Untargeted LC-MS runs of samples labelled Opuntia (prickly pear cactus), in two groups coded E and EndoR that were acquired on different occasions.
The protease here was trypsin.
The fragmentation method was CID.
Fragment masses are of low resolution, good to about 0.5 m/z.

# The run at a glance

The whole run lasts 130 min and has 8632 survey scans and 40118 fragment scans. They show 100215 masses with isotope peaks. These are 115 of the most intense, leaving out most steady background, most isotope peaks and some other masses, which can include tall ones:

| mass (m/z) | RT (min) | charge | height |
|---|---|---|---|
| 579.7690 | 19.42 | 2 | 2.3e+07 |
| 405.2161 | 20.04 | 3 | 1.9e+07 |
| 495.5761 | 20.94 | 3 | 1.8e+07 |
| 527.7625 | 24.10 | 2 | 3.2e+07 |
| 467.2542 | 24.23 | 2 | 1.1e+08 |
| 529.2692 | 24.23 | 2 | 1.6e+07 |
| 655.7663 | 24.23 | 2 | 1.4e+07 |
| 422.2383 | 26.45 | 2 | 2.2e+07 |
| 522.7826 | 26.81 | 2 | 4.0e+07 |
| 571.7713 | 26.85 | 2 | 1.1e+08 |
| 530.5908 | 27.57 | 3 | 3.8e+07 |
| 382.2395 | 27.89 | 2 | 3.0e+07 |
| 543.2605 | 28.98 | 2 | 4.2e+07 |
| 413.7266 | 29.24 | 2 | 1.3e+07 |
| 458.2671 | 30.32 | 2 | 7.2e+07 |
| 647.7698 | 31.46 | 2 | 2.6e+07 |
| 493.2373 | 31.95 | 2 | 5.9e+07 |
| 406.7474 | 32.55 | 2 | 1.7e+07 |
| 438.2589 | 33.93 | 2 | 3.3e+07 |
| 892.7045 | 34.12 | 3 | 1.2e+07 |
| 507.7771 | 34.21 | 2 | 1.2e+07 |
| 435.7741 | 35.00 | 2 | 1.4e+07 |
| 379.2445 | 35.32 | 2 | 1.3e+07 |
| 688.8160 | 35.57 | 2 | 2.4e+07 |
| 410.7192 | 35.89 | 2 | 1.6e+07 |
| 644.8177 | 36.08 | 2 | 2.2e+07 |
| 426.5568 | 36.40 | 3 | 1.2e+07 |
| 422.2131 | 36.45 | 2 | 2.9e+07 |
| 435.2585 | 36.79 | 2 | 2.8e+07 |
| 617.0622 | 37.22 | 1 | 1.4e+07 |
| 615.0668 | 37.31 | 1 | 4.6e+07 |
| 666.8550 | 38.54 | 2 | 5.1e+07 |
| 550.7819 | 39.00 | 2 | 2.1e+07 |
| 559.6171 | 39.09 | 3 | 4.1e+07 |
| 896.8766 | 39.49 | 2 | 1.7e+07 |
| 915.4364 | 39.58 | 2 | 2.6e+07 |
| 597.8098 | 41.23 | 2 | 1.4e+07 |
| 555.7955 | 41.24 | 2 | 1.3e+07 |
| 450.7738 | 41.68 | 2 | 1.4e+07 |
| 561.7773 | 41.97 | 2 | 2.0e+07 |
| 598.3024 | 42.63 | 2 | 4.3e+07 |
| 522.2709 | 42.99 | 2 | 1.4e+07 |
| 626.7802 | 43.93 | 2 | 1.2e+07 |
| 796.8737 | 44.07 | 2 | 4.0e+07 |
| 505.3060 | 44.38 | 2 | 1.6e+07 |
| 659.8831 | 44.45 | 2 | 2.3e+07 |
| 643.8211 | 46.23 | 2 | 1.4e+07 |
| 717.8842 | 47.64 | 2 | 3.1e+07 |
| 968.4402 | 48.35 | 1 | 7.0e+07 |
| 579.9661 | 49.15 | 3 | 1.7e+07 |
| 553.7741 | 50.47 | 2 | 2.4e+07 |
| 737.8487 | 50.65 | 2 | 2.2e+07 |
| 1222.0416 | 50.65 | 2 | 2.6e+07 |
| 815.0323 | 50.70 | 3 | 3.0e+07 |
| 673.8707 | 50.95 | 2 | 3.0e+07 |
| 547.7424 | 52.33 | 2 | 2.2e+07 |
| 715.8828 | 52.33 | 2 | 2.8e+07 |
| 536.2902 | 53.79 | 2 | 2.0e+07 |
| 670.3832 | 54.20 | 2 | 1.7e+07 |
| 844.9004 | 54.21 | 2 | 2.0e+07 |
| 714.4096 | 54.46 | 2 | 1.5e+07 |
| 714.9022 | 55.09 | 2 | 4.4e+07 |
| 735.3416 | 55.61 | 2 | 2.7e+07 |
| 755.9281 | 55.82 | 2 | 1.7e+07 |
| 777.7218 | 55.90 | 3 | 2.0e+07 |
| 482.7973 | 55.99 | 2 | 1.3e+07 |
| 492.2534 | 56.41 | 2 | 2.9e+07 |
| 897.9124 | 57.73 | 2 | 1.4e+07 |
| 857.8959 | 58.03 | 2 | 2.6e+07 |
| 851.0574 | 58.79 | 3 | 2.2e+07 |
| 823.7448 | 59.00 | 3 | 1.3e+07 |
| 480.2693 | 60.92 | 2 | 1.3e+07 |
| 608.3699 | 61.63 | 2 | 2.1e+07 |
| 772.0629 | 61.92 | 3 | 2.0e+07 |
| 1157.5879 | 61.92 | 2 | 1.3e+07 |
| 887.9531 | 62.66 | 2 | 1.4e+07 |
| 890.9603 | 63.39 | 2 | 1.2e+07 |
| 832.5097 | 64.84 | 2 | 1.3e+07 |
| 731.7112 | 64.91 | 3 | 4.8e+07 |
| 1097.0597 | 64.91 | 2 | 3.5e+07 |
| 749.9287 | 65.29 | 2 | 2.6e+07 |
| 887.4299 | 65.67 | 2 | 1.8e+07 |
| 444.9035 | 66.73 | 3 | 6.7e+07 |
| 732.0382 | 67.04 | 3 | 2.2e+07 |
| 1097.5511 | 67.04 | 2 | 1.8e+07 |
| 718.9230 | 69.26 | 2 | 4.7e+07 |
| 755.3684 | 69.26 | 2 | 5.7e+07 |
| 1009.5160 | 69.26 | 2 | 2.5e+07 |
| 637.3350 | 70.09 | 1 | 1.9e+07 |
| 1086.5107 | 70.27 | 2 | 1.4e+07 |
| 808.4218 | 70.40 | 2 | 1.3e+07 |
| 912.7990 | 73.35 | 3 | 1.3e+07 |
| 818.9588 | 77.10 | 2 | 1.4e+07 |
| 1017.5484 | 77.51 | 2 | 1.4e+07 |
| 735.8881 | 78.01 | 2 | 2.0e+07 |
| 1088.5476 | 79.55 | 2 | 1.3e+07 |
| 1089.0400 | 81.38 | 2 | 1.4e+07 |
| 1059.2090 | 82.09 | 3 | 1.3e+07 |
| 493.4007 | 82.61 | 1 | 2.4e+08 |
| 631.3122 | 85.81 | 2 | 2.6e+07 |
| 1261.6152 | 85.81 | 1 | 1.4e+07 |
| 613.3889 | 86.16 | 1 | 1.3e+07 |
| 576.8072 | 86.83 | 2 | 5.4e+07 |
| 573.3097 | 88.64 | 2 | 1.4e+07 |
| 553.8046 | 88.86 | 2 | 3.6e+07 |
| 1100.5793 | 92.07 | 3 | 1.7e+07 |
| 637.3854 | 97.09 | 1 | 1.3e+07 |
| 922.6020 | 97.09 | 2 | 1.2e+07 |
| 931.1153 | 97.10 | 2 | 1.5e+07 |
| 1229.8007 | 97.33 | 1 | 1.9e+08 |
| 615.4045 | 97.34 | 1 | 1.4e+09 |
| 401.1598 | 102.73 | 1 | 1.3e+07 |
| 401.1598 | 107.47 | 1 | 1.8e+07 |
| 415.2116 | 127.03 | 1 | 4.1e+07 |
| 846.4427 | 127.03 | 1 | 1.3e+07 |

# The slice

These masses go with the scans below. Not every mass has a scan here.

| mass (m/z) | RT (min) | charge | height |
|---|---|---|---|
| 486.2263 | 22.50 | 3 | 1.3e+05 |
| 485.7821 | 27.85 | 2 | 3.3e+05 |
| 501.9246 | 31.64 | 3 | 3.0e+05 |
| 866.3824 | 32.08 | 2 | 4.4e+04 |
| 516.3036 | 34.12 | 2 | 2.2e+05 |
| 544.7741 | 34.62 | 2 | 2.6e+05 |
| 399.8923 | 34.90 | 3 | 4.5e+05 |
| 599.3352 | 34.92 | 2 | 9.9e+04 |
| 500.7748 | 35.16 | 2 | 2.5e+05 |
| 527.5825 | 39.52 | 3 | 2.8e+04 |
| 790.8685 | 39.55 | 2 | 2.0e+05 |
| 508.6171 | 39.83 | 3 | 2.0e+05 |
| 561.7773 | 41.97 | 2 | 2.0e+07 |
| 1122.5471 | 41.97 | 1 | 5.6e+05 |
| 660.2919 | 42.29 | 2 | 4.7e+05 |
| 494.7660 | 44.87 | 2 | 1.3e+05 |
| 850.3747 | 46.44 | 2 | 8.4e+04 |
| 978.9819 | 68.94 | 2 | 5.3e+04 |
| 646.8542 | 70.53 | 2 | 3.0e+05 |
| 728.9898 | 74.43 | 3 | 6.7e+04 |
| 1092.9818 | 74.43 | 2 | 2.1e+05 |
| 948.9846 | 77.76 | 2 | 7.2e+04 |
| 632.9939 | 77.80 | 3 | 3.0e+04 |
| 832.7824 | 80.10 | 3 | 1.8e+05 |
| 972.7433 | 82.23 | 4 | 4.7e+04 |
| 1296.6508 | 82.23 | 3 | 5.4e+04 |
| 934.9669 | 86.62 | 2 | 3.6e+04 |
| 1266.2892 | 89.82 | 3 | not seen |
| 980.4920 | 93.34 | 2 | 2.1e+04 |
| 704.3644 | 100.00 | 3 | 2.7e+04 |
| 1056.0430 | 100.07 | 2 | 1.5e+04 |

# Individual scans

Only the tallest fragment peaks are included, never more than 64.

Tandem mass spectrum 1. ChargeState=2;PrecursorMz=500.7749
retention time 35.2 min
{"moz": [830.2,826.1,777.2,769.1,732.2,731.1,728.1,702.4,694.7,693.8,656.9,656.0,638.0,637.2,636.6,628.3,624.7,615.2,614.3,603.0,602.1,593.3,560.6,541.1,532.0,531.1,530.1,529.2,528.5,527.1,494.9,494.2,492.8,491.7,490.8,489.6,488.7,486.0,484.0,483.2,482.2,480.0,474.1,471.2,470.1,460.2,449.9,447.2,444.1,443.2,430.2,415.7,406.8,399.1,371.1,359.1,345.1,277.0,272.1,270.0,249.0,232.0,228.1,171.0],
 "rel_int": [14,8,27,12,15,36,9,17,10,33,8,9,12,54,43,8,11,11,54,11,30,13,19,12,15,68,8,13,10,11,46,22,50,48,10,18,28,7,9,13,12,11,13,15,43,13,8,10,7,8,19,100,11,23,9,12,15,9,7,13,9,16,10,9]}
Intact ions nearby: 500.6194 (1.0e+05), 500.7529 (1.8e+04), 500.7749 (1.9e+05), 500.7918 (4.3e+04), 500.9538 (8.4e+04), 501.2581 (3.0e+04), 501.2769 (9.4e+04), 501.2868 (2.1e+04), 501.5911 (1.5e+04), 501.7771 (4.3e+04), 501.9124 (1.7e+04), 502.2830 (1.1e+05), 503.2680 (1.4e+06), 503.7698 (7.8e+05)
First choice: GLVEAGEIGR
Assignment confidence: 99%
Close rivals: n/a
Annotated peaks: y2+ (232.0); y3+ (345.1); y4+ (474.1); y5+ (531.1); y6+ (602.1); y7+ (731.1); y8+ (830.2); y8++ (415.7); b2+ (171.0); b3+ (270.0); b4+ (399.1); b5+ (470.1); b6+ (527.1); a4+ (371.1); parent-H2O++ (491.7); b5+ 13C (471.2); y5+ 13C (532.0); y6+ 13C (603.0); y7+ 13C (732.2)

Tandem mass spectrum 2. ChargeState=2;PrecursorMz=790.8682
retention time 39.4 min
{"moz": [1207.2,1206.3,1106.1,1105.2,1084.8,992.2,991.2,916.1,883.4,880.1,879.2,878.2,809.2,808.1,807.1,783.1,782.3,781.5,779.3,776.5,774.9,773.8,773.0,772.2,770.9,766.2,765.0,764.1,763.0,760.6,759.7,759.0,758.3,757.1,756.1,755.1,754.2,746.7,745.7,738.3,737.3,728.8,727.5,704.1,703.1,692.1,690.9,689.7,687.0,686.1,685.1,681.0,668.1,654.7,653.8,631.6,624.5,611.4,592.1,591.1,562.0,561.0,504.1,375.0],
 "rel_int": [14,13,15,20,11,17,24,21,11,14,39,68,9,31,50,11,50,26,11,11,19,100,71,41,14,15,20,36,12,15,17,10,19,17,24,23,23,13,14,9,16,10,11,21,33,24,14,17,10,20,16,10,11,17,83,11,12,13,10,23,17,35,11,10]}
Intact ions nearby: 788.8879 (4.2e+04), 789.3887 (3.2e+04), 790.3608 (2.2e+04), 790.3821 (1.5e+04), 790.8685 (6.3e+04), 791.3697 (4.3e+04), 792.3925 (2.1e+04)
First choice: DSATTNLADTSDELK
Assignment confidence: 99%
Close rivals: n/a
Annotated peaks: y4+ (504.1); y5+ (591.1); y6+ (692.1); y7+ (807.1); y8+ (878.2); y9+ (991.2); y10+ (1105.2); y11+ (1206.3); y13++ (689.7); b4+ (375.0); b7+ (703.1); b7-H2O+ (685.1); b7-NH3+ (686.1); b8-H2O+ (756.1); parent-H2O++ (781.5); y5+ 13C (592.1); b7-NH3+ 13C (687.0); y7+ 13C (808.1); y8+ 13C (879.2); y9+ 13C (992.2); y10+ 13C (1106.1)

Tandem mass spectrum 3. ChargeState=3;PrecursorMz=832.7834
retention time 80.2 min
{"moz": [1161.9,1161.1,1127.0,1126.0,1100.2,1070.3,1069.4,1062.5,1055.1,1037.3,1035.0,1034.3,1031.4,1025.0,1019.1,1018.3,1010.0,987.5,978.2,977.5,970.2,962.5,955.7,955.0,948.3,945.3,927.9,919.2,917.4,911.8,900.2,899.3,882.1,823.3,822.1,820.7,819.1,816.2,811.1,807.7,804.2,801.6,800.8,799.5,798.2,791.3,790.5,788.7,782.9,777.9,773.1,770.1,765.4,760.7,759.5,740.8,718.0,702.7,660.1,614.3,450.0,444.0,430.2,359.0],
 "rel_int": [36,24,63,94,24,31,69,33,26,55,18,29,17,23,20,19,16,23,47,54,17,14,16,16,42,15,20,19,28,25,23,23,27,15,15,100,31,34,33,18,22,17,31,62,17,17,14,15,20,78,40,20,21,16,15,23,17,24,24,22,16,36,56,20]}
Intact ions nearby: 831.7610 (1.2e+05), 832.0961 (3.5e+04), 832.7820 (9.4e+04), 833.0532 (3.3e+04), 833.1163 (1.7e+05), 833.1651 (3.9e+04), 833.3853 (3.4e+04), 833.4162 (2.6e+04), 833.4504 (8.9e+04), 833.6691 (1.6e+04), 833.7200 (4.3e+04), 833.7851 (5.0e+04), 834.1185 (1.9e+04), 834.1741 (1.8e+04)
First choice: VATSSVDPAAPLSEQTISQALALAR
Assignment confidence: 60%
Close rivals: n/a
Annotated peaks: y4+ (430.2); y6+ (614.3); y15++ (799.5); y18++ (919.2); b10+ (899.3); b16++ (777.9); b20++ (977.5); b21++ (1034.3); b23++ (1126.0); b24++ (1161.9); b21-H2O++ (1025.0); b4+ or y3+ (359.0); y21++ or b22++ (1069.4)

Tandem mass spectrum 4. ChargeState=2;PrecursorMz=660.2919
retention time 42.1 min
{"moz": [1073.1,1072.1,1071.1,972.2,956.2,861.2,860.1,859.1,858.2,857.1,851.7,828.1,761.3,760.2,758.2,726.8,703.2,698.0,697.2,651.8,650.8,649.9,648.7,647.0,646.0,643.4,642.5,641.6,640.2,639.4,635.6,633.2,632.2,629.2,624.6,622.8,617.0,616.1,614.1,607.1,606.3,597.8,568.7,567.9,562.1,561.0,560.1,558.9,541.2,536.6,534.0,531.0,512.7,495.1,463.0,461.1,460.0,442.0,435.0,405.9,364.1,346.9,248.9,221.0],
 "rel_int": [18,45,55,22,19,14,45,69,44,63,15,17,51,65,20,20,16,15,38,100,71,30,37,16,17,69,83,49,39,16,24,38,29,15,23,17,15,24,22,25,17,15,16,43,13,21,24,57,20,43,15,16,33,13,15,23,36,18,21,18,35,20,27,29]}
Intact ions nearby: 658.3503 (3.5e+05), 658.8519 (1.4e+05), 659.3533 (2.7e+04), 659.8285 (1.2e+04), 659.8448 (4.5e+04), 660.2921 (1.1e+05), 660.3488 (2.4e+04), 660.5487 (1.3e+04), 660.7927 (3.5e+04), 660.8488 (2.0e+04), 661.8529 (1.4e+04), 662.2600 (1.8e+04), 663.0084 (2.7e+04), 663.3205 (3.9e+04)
First choice: TFDVC[Carbamidomethyl]YQQMK
Assignment confidence: 99%
Close rivals: n/a
Annotated peaks: y3+ (405.9); y4+ (534.0); y5+ (697.2); y6+ (857.1); y7+ (956.2); y8+ (1071.1); b2+ (248.9); b3+ (364.1); b4+ (463.0); a2+ (221.0); a4+ (435.0); y5+ 13C (698.0); y6+ 13C (858.2); y8+ 13C (1072.1)

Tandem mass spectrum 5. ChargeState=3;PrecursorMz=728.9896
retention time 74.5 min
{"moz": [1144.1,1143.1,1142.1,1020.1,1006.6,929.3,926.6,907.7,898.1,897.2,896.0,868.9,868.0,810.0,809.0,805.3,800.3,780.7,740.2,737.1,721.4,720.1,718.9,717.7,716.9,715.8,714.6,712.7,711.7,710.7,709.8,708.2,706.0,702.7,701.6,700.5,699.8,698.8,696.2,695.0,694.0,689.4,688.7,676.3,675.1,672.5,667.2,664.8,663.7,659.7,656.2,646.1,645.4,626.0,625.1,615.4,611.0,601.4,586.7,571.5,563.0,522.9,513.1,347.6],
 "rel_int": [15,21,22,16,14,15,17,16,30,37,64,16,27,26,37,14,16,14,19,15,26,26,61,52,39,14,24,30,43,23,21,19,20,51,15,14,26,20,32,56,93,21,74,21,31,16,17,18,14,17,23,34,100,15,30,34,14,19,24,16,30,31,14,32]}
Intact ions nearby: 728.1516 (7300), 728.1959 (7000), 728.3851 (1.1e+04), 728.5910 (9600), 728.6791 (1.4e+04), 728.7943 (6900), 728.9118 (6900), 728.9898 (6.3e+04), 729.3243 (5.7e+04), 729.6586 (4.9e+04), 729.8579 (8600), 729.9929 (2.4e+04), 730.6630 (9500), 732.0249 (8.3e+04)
First choice: TPEVVVDESWFSDPDFC[Carbamidomethyl]R
Assignment confidence: 99%
Close rivals: n/a
Annotated peaks: y5+ (694.0); y5++ (347.6); y6+ (809.0); y7+ (896.0); y9++ (615.4); y12++ (780.7); y15++ (929.3); b6+ (625.1); b7+ (740.2); b10+ (1142.1); b10++ (571.5); b11++ (645.4); b12++ (688.7); b6+ 13C (626.0); y7+ 13C (897.2)

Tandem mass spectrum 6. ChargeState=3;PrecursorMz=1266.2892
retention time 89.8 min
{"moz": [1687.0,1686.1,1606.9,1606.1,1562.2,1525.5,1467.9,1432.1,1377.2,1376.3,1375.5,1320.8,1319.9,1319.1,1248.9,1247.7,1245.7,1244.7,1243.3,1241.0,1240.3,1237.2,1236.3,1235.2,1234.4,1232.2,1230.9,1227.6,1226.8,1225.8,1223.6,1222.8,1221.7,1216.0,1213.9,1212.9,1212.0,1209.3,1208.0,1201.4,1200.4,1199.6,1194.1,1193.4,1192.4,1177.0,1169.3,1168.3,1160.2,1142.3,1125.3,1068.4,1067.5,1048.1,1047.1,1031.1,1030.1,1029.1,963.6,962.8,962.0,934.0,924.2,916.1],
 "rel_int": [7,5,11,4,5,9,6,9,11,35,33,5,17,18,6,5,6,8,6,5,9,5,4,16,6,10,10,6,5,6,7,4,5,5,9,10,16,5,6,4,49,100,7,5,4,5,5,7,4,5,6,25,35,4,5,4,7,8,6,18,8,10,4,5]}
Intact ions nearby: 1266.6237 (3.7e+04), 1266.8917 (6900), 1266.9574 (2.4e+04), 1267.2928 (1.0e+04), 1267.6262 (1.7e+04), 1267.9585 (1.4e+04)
First choice: EAPEGTYDAIIVDSSDPIGPAQELFEKPFFESVAK
Assignment confidence: 90%
Close rivals: n/a
Annotated peaks: y16++ (934.0); y17++ (962.8); y19++ (1067.5); y20++ (1125.3); y22++ (1212.0); y24++ (1319.1); y25++ (1375.5); y26++ (1432.1); y27++ (1467.9); y28++ (1525.5); y29++ (1606.9); y33+++ (1199.6); b24++ (1235.2)

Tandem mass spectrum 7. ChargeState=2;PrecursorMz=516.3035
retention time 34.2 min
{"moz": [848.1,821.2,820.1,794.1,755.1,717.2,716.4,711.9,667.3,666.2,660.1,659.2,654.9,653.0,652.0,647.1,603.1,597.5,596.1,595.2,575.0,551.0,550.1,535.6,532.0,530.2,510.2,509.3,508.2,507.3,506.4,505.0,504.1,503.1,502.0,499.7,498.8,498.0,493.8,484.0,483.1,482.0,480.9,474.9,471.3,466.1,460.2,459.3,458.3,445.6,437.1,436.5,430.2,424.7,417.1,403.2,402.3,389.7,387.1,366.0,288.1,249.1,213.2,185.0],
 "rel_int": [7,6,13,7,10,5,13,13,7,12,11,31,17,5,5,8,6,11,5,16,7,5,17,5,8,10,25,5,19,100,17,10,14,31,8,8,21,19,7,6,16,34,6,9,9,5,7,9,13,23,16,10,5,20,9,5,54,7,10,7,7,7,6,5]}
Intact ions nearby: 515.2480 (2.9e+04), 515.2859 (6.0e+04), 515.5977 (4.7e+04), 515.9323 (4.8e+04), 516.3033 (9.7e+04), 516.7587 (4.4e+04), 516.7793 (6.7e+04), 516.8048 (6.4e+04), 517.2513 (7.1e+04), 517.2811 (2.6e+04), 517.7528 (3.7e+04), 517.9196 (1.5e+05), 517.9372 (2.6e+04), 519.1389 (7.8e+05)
First choice: IDHALPLPR
Assignment confidence: 99%
Close rivals: n/a
Annotated peaks: y4+ (482.0); y5+ (595.2); y6+ (666.2); y7++ (402.3); b3+ (366.0); b4+ (437.1); b5+ (550.1); b6+ (647.1); b5-H2O+ (532.0); parent-H2O++ (507.3); b5+ 13C (551.0); y5+ 13C (596.1); y6+ 13C (667.3)

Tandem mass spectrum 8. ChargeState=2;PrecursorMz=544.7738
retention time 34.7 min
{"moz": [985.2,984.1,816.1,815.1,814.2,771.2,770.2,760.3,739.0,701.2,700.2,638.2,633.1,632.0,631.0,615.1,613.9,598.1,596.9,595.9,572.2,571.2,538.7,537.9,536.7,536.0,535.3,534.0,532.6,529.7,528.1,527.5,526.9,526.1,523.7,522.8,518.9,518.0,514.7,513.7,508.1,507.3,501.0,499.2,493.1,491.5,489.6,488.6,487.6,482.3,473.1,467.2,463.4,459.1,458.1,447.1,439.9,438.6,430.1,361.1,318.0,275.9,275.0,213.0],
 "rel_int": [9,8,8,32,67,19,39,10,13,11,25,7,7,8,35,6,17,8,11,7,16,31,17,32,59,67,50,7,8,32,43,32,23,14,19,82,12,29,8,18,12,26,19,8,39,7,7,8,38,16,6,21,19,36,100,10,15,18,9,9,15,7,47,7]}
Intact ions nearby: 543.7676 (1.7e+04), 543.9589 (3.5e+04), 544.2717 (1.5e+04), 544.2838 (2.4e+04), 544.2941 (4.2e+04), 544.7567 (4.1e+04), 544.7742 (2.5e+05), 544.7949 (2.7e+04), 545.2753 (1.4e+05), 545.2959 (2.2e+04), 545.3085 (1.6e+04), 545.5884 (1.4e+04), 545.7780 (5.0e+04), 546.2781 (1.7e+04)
First choice: NC[Carbamidomethyl]NELPTLK
Assignment confidence: 85%
Close rivals: n/a
Annotated peaks: y3+ (361.1); y4+ (458.1); y5+ (571.2); y6+ (700.2); y7+ (814.2); y8++ (487.6); b2+ (275.0); b4+ (518.0); b5+ (631.0); b4-NH3+ (501.0); b5-NH3+ (613.9); parent-H2O++ (536.0); y4+ 13C (459.1); b4+ 13C (518.9); b5-NH3+ 13C (615.1); b5+ 13C (632.0); y6+ 13C (701.2); y7+ 13C (815.1)

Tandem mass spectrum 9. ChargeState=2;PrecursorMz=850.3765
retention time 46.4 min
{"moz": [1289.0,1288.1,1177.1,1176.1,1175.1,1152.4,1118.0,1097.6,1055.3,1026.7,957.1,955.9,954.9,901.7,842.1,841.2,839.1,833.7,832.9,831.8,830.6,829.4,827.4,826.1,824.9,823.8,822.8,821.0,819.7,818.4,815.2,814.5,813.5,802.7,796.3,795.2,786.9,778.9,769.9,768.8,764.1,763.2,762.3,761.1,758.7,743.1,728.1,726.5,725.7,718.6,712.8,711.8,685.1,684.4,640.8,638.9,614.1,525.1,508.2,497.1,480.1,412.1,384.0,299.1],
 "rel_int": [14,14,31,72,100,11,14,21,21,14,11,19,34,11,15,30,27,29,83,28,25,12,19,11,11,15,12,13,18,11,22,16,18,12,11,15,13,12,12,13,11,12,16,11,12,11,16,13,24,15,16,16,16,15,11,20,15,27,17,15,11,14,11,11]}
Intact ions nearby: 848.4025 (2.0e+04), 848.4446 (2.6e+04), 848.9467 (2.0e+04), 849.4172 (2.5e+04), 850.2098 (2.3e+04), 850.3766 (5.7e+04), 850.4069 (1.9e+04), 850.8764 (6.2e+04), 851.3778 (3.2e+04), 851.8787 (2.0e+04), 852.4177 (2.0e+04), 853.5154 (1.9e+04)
First choice: LANLIGYC[Carbamidomethyl]C[Carbamidomethyl]ESDER
Assignment confidence: 80%
Close rivals: n/a
Annotated peaks: y6+ (795.2); y7+ (954.9); y8+ (1118.0); y9+ (1175.1); y10+ (1288.1); b3+ (299.1); b4+ (412.1); b5+ (525.1); b5-NH3+ (508.2); b7-NH3+ (728.1); a4+ (384.0); a5+ (497.1); parent-H2O++ (841.2); y7+ 13C (955.9); y9+ 13C (1176.1); y10+ 13C (1289.0)

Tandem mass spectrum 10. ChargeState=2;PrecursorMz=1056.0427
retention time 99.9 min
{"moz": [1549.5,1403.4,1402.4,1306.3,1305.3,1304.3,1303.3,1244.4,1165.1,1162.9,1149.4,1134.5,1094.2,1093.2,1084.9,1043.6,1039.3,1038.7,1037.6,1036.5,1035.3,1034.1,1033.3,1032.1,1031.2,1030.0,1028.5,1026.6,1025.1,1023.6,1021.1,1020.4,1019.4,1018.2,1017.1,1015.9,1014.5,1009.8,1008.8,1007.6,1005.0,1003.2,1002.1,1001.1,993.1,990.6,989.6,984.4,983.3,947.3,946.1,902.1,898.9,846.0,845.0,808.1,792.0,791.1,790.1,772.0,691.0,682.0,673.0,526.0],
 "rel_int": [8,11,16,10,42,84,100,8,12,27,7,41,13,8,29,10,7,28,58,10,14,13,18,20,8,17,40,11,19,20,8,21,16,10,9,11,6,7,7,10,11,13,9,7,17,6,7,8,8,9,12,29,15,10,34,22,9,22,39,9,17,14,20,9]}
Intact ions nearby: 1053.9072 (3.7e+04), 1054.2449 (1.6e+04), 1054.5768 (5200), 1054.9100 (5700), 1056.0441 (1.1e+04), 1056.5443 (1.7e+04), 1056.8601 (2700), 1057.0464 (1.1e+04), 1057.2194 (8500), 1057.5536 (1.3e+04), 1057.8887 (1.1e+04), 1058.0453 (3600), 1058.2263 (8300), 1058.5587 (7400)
First choice: EGGC[Carbamidomethyl]GTFVPLFFNLINAVR
Assignment confidence: 90%
Close rivals: n/a
Annotated peaks: y8+ (946.1); y9+ (1093.2); y11+ (1303.3); y12+ (1402.4); y13+ (1549.5); b8+ (808.1); b10+ (1018.2); b11+ (1165.1); b7-H2O+ (691.0); b8-H2O+ (790.1); b10-NH3+ (1001.1); b8-H2O+ 13C (791.1); y8+ 13C (947.3); y11+ 13C (1304.3); y12+ 13C (1403.4)

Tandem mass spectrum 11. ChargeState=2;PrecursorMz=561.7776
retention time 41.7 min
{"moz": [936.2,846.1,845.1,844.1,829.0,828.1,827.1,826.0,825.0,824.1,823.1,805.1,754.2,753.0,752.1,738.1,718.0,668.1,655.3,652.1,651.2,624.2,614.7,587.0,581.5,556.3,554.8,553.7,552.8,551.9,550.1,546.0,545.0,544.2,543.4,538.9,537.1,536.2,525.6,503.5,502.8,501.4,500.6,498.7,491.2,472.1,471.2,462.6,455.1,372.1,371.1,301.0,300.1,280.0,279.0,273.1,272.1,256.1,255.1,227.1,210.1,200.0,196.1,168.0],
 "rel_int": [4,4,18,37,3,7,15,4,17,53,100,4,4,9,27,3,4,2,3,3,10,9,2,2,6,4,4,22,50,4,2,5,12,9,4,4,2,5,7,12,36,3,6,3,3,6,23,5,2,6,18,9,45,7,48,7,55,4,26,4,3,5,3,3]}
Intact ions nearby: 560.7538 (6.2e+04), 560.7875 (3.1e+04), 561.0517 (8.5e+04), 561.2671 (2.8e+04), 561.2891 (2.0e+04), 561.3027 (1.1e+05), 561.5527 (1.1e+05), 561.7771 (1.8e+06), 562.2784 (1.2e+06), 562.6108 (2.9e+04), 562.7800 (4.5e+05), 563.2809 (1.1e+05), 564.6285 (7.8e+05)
First choice: WLATDKEPY
Assignment confidence: 99%
Close rivals: n/a
Annotated peaks: y2+ (279.0); y4+ (536.2); y5+ (651.2); y6+ (752.1); y7+ (823.1); b2+ (300.1); b3+ (371.1); b8++ (471.2); a2+ (272.1); parent-H2O++ (552.8); b3+ 13C (372.1); y5+ 13C (652.1); y6+ 13C (753.0); y7+ 13C (824.1)

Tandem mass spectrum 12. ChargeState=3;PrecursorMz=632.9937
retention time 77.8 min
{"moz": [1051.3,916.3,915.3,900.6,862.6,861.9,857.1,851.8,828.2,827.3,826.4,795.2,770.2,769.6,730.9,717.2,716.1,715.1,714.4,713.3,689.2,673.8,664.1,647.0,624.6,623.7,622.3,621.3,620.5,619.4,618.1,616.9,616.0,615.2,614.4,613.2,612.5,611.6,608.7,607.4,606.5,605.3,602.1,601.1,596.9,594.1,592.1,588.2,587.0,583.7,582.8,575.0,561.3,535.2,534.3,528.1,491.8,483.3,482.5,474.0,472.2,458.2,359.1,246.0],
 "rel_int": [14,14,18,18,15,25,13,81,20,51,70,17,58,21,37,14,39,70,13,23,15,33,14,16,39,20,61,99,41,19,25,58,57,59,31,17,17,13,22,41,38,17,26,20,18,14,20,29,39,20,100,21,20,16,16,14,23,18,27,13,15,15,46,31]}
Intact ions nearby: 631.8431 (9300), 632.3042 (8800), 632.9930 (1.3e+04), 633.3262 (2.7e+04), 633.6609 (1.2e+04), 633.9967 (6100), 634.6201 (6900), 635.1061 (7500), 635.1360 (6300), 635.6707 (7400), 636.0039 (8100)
First choice: QQFFLC[Carbamidomethyl]SASLQDIIAR
Assignment confidence: 99%
Close rivals: n/a
Annotated peaks: y2+ (246.0); y3+ (359.1); y4+ (472.2); y5+ (587.0); y6+ (715.1); y8+ (915.3); y8++ (458.2); y11++ (616.9); y12++ (673.8); b5+ (664.1); b8++ (491.8); b9++ (535.2); b10++ (592.1); b12++ (713.3); b13++ (770.2); b14++ (826.4); b15++ (861.9); b10-H2O++ (582.8); y6+ 13C (716.1)

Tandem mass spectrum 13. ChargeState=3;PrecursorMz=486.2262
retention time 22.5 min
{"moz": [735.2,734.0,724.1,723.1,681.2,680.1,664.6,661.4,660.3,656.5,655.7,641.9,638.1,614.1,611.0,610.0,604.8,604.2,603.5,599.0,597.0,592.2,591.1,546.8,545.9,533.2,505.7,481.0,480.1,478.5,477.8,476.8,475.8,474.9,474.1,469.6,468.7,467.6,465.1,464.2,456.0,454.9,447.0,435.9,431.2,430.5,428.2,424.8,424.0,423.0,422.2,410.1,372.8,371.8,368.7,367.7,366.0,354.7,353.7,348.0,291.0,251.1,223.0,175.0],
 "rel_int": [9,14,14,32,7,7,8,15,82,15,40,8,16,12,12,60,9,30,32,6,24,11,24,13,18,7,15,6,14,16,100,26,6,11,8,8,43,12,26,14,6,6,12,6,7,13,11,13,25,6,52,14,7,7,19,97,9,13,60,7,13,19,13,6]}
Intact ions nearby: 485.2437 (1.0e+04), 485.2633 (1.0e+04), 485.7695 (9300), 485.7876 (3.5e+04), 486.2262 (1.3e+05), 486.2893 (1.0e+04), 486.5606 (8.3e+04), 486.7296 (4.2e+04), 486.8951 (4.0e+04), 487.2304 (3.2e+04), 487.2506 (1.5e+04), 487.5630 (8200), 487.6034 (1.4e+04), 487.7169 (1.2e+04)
First choice: HLDC[Carbamidomethyl]AHIYGNEK
Assignment confidence: 99%
Close rivals: n/a
Annotated peaks: y4+ (447.0); y5+ (610.0); y6+ (723.1); y7++ (430.5); y9++ (545.9); y10++ (603.5); y11++ (660.3); b2+ (251.1); b3+ (366.0); b5+ (597.0); b6+ (734.0); b6++ (367.7); b7++ (424.0); b8++ (505.7); b10++ (591.1); b11++ (655.7); b3-H2O+ (348.0); a2+ (223.0); parent-H2O+++ (480.1); y5+ 13C (611.0); y6+ 13C (724.1)

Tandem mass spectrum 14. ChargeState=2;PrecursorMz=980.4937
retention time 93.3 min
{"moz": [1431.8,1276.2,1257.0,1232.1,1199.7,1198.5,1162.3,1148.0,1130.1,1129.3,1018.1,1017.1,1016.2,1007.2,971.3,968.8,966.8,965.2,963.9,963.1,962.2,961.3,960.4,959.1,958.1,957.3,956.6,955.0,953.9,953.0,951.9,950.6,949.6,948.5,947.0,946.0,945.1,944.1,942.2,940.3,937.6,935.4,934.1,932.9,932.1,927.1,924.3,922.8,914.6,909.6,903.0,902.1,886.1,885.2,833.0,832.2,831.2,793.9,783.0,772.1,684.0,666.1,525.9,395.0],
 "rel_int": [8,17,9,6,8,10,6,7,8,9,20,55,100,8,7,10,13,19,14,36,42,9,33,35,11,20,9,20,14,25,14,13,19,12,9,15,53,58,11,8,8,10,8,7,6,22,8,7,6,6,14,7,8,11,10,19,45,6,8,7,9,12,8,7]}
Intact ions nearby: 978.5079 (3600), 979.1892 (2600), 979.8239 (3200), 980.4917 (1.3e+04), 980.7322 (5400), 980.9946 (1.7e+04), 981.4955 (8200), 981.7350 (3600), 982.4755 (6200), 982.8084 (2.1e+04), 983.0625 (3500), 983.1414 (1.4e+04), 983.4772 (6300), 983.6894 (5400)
First choice: [Gln->pyro-Glu]-QLAVMSAFLGPDQLETEK
Assignment confidence: 90%
Close rivals: n/a
Annotated peaks: y8+ (959.1); y9+ (1016.2); y10+ (1129.3); y11+ (1276.2); y14++ (783.0); b4+ (395.0); b5+ (525.9); b7+ (684.0); b8+ (831.2); b9+ (944.1); y8-NH3+ (942.2); b7-H2O+ (666.1); b9-NH3+ (927.1); parent-H2O++ (971.3); b8+ 13C (832.2); y9+ 13C (1017.1)

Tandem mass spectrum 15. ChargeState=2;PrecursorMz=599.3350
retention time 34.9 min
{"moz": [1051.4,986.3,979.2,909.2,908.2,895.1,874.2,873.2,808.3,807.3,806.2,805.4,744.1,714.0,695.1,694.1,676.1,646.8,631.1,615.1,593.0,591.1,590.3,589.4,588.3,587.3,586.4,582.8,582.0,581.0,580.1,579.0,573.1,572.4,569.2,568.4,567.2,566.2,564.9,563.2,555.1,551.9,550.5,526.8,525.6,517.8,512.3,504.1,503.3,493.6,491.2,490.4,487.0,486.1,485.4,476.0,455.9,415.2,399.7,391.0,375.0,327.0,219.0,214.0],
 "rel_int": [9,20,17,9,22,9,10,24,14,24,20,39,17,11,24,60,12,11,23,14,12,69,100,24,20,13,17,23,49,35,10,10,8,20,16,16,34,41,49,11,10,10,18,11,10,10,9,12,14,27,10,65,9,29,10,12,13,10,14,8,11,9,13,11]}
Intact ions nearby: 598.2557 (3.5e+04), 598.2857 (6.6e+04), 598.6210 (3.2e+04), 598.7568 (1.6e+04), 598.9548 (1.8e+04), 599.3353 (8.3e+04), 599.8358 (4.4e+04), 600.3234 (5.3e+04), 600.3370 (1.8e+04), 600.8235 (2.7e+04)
First choice: FAATIEPAHLK
Assignment confidence: 99%
Close rivals: n/a
Annotated peaks: y5+ (564.9); y6+ (694.1); y7+ (807.3); y8+ (908.2); y9+ (979.2); y9++ (490.4); y10++ (525.6); b2+ (219.0); b4+ (391.0); b10+ (1051.4); y6-H2O+ (676.1); b5-H2O+ (486.1); b6-H2O+ (615.1); parent-H2O++ (590.3); b5-H2O+ 13C (487.0); y6+ 13C (695.1); y7+ 13C (808.3); y8+ 13C (909.2)

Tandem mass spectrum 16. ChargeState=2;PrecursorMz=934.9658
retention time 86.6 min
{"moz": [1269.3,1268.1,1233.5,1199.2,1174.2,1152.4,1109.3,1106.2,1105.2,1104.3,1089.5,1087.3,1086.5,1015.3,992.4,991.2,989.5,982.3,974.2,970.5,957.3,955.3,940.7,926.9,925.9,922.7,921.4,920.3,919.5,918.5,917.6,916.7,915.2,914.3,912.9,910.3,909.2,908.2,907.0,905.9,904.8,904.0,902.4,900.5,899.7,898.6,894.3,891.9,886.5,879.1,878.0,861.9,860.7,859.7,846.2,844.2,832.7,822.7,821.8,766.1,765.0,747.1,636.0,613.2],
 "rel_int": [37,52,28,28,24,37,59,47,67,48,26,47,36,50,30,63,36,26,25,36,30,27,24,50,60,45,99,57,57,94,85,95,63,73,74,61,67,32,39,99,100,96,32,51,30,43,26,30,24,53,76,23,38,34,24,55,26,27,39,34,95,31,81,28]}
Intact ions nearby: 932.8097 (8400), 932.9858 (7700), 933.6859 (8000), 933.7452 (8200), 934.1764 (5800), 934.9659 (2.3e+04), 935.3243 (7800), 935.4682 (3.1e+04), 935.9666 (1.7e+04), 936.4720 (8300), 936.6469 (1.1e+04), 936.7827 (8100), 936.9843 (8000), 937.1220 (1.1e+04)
First choice: ILFNLYNLLEDEC[Carbamidomethyl]GR
Assignment confidence: 99%
Close rivals: n/a
Annotated peaks: y5+ (636.0); y6+ (765.0); y7+ (878.0); y8+ (991.2); y9+ (1105.2); y10+ (1268.1); y13++ (821.8); b9+ (1104.3); b10+ (1233.5); b8-NH3+ (974.2); parent-H2O++ (925.9); y6+ 13C (766.1); y7+ 13C (879.1); y8+ 13C (992.4); y9+ 13C (1106.2); y10+ 13C (1269.3)

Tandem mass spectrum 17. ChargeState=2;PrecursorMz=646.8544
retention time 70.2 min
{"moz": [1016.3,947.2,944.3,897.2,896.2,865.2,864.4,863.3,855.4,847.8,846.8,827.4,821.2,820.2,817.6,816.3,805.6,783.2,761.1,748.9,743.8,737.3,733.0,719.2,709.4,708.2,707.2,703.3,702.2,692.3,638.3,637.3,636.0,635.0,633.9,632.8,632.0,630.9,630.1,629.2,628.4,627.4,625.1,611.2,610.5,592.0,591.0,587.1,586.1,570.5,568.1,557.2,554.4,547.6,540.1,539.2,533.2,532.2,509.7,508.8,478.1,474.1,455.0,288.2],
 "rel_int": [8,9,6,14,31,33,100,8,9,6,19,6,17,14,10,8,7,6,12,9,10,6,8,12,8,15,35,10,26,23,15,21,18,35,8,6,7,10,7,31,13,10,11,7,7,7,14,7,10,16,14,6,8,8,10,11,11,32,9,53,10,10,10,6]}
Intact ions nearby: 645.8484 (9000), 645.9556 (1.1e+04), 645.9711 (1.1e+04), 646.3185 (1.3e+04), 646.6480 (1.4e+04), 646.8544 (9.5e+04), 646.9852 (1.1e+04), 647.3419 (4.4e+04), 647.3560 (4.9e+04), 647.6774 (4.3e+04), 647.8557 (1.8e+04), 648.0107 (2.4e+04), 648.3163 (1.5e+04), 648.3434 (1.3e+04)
First choice: NAYEIGLPFIR
Assignment confidence: 70%
Close rivals: n/a
Annotated peaks: y2+ (288.2); y4+ (532.2); y6+ (702.2); y8+ (944.3); y9++ (554.4); b4+ (478.1); b5+ (591.0); b7+ (761.1); y4+ 13C (533.2); y6+ 13C (703.3)

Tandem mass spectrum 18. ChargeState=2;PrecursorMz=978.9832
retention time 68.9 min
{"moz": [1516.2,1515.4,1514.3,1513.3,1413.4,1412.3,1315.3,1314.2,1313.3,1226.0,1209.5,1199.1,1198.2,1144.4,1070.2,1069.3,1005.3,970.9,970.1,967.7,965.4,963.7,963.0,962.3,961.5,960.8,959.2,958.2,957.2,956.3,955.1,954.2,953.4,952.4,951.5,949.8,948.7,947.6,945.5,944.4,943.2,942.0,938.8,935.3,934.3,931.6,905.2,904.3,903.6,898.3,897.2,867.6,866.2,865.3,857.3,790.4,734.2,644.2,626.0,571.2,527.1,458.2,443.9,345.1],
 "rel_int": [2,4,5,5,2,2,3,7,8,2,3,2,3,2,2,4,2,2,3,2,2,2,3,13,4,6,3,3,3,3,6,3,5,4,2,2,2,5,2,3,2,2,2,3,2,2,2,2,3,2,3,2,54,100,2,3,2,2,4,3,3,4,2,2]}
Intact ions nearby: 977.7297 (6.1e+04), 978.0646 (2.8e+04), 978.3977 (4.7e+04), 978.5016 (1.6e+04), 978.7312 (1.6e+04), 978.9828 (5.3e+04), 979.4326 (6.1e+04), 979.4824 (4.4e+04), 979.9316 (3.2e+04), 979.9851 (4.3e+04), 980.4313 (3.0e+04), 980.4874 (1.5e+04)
First choice: TGDAVTVDEDGYYIILGR
Assignment confidence: 90%
Close rivals: n/a
Annotated peaks: y4+ (458.2); y5+ (571.2); y6+ (734.2); y7+ (897.2); y9+ (1069.3); y10+ (1198.2); y11+ (1313.3); y13+ (1513.3); b5+ (443.9); b6-H2O+ (527.1); b7-H2O+ (626.0); y9+ 13C (1070.2); y10+ 13C (1199.1); y11+ 13C (1314.2); y13+ 13C (1514.3)

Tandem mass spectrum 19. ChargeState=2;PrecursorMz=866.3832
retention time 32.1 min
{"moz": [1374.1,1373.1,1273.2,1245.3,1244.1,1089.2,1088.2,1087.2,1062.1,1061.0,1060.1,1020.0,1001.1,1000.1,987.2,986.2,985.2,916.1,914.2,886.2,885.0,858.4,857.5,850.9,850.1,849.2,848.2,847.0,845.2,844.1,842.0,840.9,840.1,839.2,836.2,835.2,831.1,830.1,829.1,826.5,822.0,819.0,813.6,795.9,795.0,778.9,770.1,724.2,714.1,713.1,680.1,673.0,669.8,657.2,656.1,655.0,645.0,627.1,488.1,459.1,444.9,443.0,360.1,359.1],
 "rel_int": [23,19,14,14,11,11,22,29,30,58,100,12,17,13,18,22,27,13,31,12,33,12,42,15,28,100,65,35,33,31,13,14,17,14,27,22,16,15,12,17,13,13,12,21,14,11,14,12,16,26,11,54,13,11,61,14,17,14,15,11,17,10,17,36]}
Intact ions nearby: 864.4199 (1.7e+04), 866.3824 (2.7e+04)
First choice: AAAASSWSDN[Deamidated]GGPAESPR
Assignment confidence: 98%
Close rivals: n/a
Annotated peaks: y3+ (359.1); y4+ (488.1); y6+ (656.1); y7+ (713.1); y8+ (770.1); y9+ (885.0); y9++ (443.0); y10+ (1000.1); y11+ (1087.2); y12+ (1273.2); y14++ (724.2); b6+ (459.1); b7+ (645.0); b9+ (847.0); b14+ (1244.1); b7-H2O+ (627.1); b9-H2O+ (829.1); b11-H2O+ (1001.1); parent-H2O++ (857.5); y6+ 13C (657.2); y9+ 13C (886.2); y11+ 13C (1088.2)

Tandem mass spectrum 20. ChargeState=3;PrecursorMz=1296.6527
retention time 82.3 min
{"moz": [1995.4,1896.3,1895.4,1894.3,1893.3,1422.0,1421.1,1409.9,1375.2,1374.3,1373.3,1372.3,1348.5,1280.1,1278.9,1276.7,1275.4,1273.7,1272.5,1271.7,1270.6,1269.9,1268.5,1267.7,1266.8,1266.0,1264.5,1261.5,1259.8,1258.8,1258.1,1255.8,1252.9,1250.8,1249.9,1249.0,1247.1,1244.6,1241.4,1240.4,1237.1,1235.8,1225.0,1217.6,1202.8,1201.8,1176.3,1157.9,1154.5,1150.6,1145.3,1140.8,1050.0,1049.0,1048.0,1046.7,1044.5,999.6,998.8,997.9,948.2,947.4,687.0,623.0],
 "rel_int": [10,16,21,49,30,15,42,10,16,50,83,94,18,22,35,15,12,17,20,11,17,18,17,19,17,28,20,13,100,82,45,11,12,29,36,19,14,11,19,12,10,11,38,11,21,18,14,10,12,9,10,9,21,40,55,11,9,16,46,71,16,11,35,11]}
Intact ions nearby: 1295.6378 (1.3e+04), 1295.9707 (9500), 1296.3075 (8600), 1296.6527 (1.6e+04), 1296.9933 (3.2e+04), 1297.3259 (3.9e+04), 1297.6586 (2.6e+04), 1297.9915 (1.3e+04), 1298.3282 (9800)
First choice: TDPNQNTGTVIQHC[Carbamidomethyl]DIVPSPDLIPVQPQFPSFLGR
Assignment confidence: 90%
Close rivals: n/a
Annotated peaks: y18+ (1995.4); y19++ (1048.0); y33+++ (1225.0); b12+ (1269.9); b23++ (1258.8); b26++ (1421.1); b12-NH3+ (1252.9); b23-H2O++ (1249.9); y34++ or b17+ (1894.3)

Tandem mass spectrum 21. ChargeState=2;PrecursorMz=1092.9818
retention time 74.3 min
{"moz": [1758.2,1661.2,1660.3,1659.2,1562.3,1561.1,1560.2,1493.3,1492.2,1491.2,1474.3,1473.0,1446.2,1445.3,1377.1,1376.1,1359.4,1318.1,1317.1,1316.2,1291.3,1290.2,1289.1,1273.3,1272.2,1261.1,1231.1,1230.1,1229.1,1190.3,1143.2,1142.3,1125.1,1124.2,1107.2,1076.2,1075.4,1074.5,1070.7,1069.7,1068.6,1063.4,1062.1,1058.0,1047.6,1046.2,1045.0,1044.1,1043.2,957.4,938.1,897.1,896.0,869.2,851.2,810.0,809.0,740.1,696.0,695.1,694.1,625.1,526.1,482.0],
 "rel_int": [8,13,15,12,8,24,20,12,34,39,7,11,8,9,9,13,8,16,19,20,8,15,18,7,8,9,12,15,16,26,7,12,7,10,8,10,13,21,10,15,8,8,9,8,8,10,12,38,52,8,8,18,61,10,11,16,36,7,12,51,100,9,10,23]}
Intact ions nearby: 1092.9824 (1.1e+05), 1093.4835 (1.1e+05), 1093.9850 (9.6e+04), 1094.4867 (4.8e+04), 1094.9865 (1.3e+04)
The same neutral mass as scan 5, in a different charge state and at about the same time. Recurring here: scan 5's b6+, b7+, b10+, y5+, y6+ and y7+.
First choice: TPEVVVDESWFSDPDFC[Carbamidomethyl]R
Assignment confidence: 99%
Close rivals: n/a
Annotated peaks: y3+ (482.0); y5+ (694.1); y6+ (809.0); y7+ (896.0); y8+ (1043.2); y9+ (1229.1); y10+ (1316.2); y11+ (1445.3); y12+ (1560.2); y14+ (1758.2); b5+ (526.1); b6+ (625.1); b7+ (740.1); b8+ (869.2); b10+ (1142.3); b11+ (1289.1); b13+ (1491.2); b8-H2O+ (851.2); b9-H2O+ (938.1); b10-H2O+ (1124.2); b11-NH3+ (1272.2); b12-NH3+ (1359.4); y5+ 13C (695.1); y6+ 13C (810.0); y7+ 13C (897.1); y8+ 13C (1044.1); b10-H2O+ 13C (1125.1); b10+ 13C (1143.2); y9+ 13C (1230.1); b11-NH3+ 13C (1273.3); b11+ 13C (1290.2); y10+ 13C (1317.1); y11+ 13C (1446.2); b13+ 13C (1492.2); y12+ 13C (1561.1)

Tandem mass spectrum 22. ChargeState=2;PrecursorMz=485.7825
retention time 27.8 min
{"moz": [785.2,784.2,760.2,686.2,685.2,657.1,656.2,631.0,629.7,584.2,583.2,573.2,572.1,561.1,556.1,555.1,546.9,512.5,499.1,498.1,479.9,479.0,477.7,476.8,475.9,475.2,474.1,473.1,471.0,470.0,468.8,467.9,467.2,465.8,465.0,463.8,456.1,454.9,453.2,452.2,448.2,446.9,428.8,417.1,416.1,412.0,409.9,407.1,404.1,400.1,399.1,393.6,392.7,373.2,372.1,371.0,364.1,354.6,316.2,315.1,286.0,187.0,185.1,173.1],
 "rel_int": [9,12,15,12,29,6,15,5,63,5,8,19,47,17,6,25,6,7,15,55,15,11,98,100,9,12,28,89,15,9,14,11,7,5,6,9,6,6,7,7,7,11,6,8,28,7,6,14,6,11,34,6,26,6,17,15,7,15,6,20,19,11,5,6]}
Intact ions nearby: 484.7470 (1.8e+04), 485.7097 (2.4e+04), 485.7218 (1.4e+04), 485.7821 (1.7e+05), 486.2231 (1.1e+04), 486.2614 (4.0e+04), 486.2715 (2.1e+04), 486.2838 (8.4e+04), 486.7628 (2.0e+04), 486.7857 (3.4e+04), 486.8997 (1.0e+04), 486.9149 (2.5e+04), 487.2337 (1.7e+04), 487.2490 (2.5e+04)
First choice: GEVLVGTPAK
Assignment confidence: 85%
Close rivals: n/a
Annotated peaks: y3+ (315.1); y4+ (416.1); y5+ (473.1); y6+ (572.1); y7+ (685.2); y8++ (392.7); b2+ (187.0); b3+ (286.0); b4+ (399.1); b5+ (498.1); b6+ (555.1); b7+ (656.2); a4+ (371.0); parent-H2O++ (476.8); b4+ 13C (400.1); y4+ 13C (417.1); y5+ 13C (474.1); b5+ 13C (499.1); b6+ 13C (556.1); y6+ 13C (573.2); b7+ 13C (657.1); y7+ 13C (686.2)

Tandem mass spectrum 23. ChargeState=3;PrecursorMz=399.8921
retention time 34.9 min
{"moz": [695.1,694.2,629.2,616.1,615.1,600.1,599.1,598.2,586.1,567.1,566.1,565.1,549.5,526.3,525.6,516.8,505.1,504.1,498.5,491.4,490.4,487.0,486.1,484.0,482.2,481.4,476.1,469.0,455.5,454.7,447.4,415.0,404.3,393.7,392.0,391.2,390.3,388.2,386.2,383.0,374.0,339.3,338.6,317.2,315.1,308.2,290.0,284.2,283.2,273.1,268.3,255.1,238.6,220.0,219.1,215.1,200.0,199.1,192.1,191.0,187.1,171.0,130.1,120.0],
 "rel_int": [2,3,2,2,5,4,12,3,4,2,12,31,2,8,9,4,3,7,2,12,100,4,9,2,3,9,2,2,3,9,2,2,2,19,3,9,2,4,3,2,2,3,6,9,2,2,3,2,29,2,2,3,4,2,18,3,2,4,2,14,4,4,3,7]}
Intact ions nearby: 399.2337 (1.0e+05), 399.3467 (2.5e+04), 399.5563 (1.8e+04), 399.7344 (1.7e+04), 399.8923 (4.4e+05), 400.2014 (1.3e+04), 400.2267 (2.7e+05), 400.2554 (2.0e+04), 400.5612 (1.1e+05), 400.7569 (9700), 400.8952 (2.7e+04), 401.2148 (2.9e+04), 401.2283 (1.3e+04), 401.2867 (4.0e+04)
The same neutral mass as scan 15, at another charge and at about the same time. Recurring here: scan 15's b2+, b4+, y5+, y6+, y9++ and y10++.
First choice: FAATIEPAHLK
Assignment confidence: 99%
Close rivals: n/a
Annotated peaks: y5+ (565.1); y5++ (283.2); y6+ (694.2); y7++ (404.3); y8++ (454.7); y9++ (490.4); y10++ (525.6); b2+ (219.1); b3+ (290.0); b4+ (391.2); b5+ (504.1); b6++ (317.2); y9-H2O++ (481.4); a2+ (191.0); parent-H2O+++ (393.7); b4+ 13C (392.0); b5+ 13C (505.1); y5+ 13C (566.1); y6+ 13C (695.1)

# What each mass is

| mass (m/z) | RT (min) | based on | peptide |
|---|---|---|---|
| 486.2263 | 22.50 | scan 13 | HLDC[Carbamidomethyl]AHIYGNEK |
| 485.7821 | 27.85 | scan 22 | GEVLVGTPAK |
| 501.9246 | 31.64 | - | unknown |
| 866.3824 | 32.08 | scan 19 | AAAASSWSDN[Deamidated]GGPAESPR |
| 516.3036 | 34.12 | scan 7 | IDHALPLPR |
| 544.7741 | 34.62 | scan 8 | NC[Carbamidomethyl]NELPTLK |
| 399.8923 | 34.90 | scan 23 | FAATIEPAHLK |
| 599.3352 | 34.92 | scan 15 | FAATIEPAHLK |
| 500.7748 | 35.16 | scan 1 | GLVEAGEIGR |
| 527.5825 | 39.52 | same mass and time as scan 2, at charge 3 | DSATTNLADTSDELK |
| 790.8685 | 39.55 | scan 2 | DSATTNLADTSDELK |
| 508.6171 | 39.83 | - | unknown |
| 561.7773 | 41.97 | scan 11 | WLATDKEPY |
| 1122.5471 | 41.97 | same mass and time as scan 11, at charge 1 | WLATDKEPY |
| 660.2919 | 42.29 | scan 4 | TFDVC[Carbamidomethyl]YQQMK |
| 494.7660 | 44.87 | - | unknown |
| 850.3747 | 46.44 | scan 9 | LANLIGYC[Carbamidomethyl]C[Carbamidomethyl]ESDER (uncertain) |
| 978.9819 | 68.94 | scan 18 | TGDAVTVDEDGYYIILGR |
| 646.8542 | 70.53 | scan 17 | NAYEIGLPFIR (uncertain) |
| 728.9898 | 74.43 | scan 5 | TPEVVVDESWFSDPDFC[Carbamidomethyl]R |
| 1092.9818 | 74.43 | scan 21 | TPEVVVDESWFSDPDFC[Carbamidomethyl]R |
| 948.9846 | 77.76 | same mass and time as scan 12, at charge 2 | QQFFLC[Carbamidomethyl]SASLQDIIAR |
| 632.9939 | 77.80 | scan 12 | QQFFLC[Carbamidomethyl]SASLQDIIAR |
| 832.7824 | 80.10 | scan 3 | VATSSVDPAAPLSEQTISQALALAR (uncertain) |
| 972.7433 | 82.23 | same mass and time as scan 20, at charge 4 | TDPNQNTGTVIQHC[Carbamidomethyl]DIVPSPDLIPVQPQFPSFLGR |
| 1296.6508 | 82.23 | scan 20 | TDPNQNTGTVIQHC[Carbamidomethyl]DIVPSPDLIPVQPQFPSFLGR |
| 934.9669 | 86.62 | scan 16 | ILFNLYNLLEDEC[Carbamidomethyl]GR |
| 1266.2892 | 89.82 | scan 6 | EAPEGTYDAIIVDSSDPIGPAQELFEKPFFESVAK |
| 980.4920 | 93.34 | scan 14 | [Gln->pyro-Glu]-QLAVMSAFLGPDQLETEK |
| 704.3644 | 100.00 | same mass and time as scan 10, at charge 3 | EGGC[Carbamidomethyl]GTFVPLFFNLINAVR |
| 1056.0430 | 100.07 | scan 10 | EGGC[Carbamidomethyl]GTFVPLFFNLINAVR |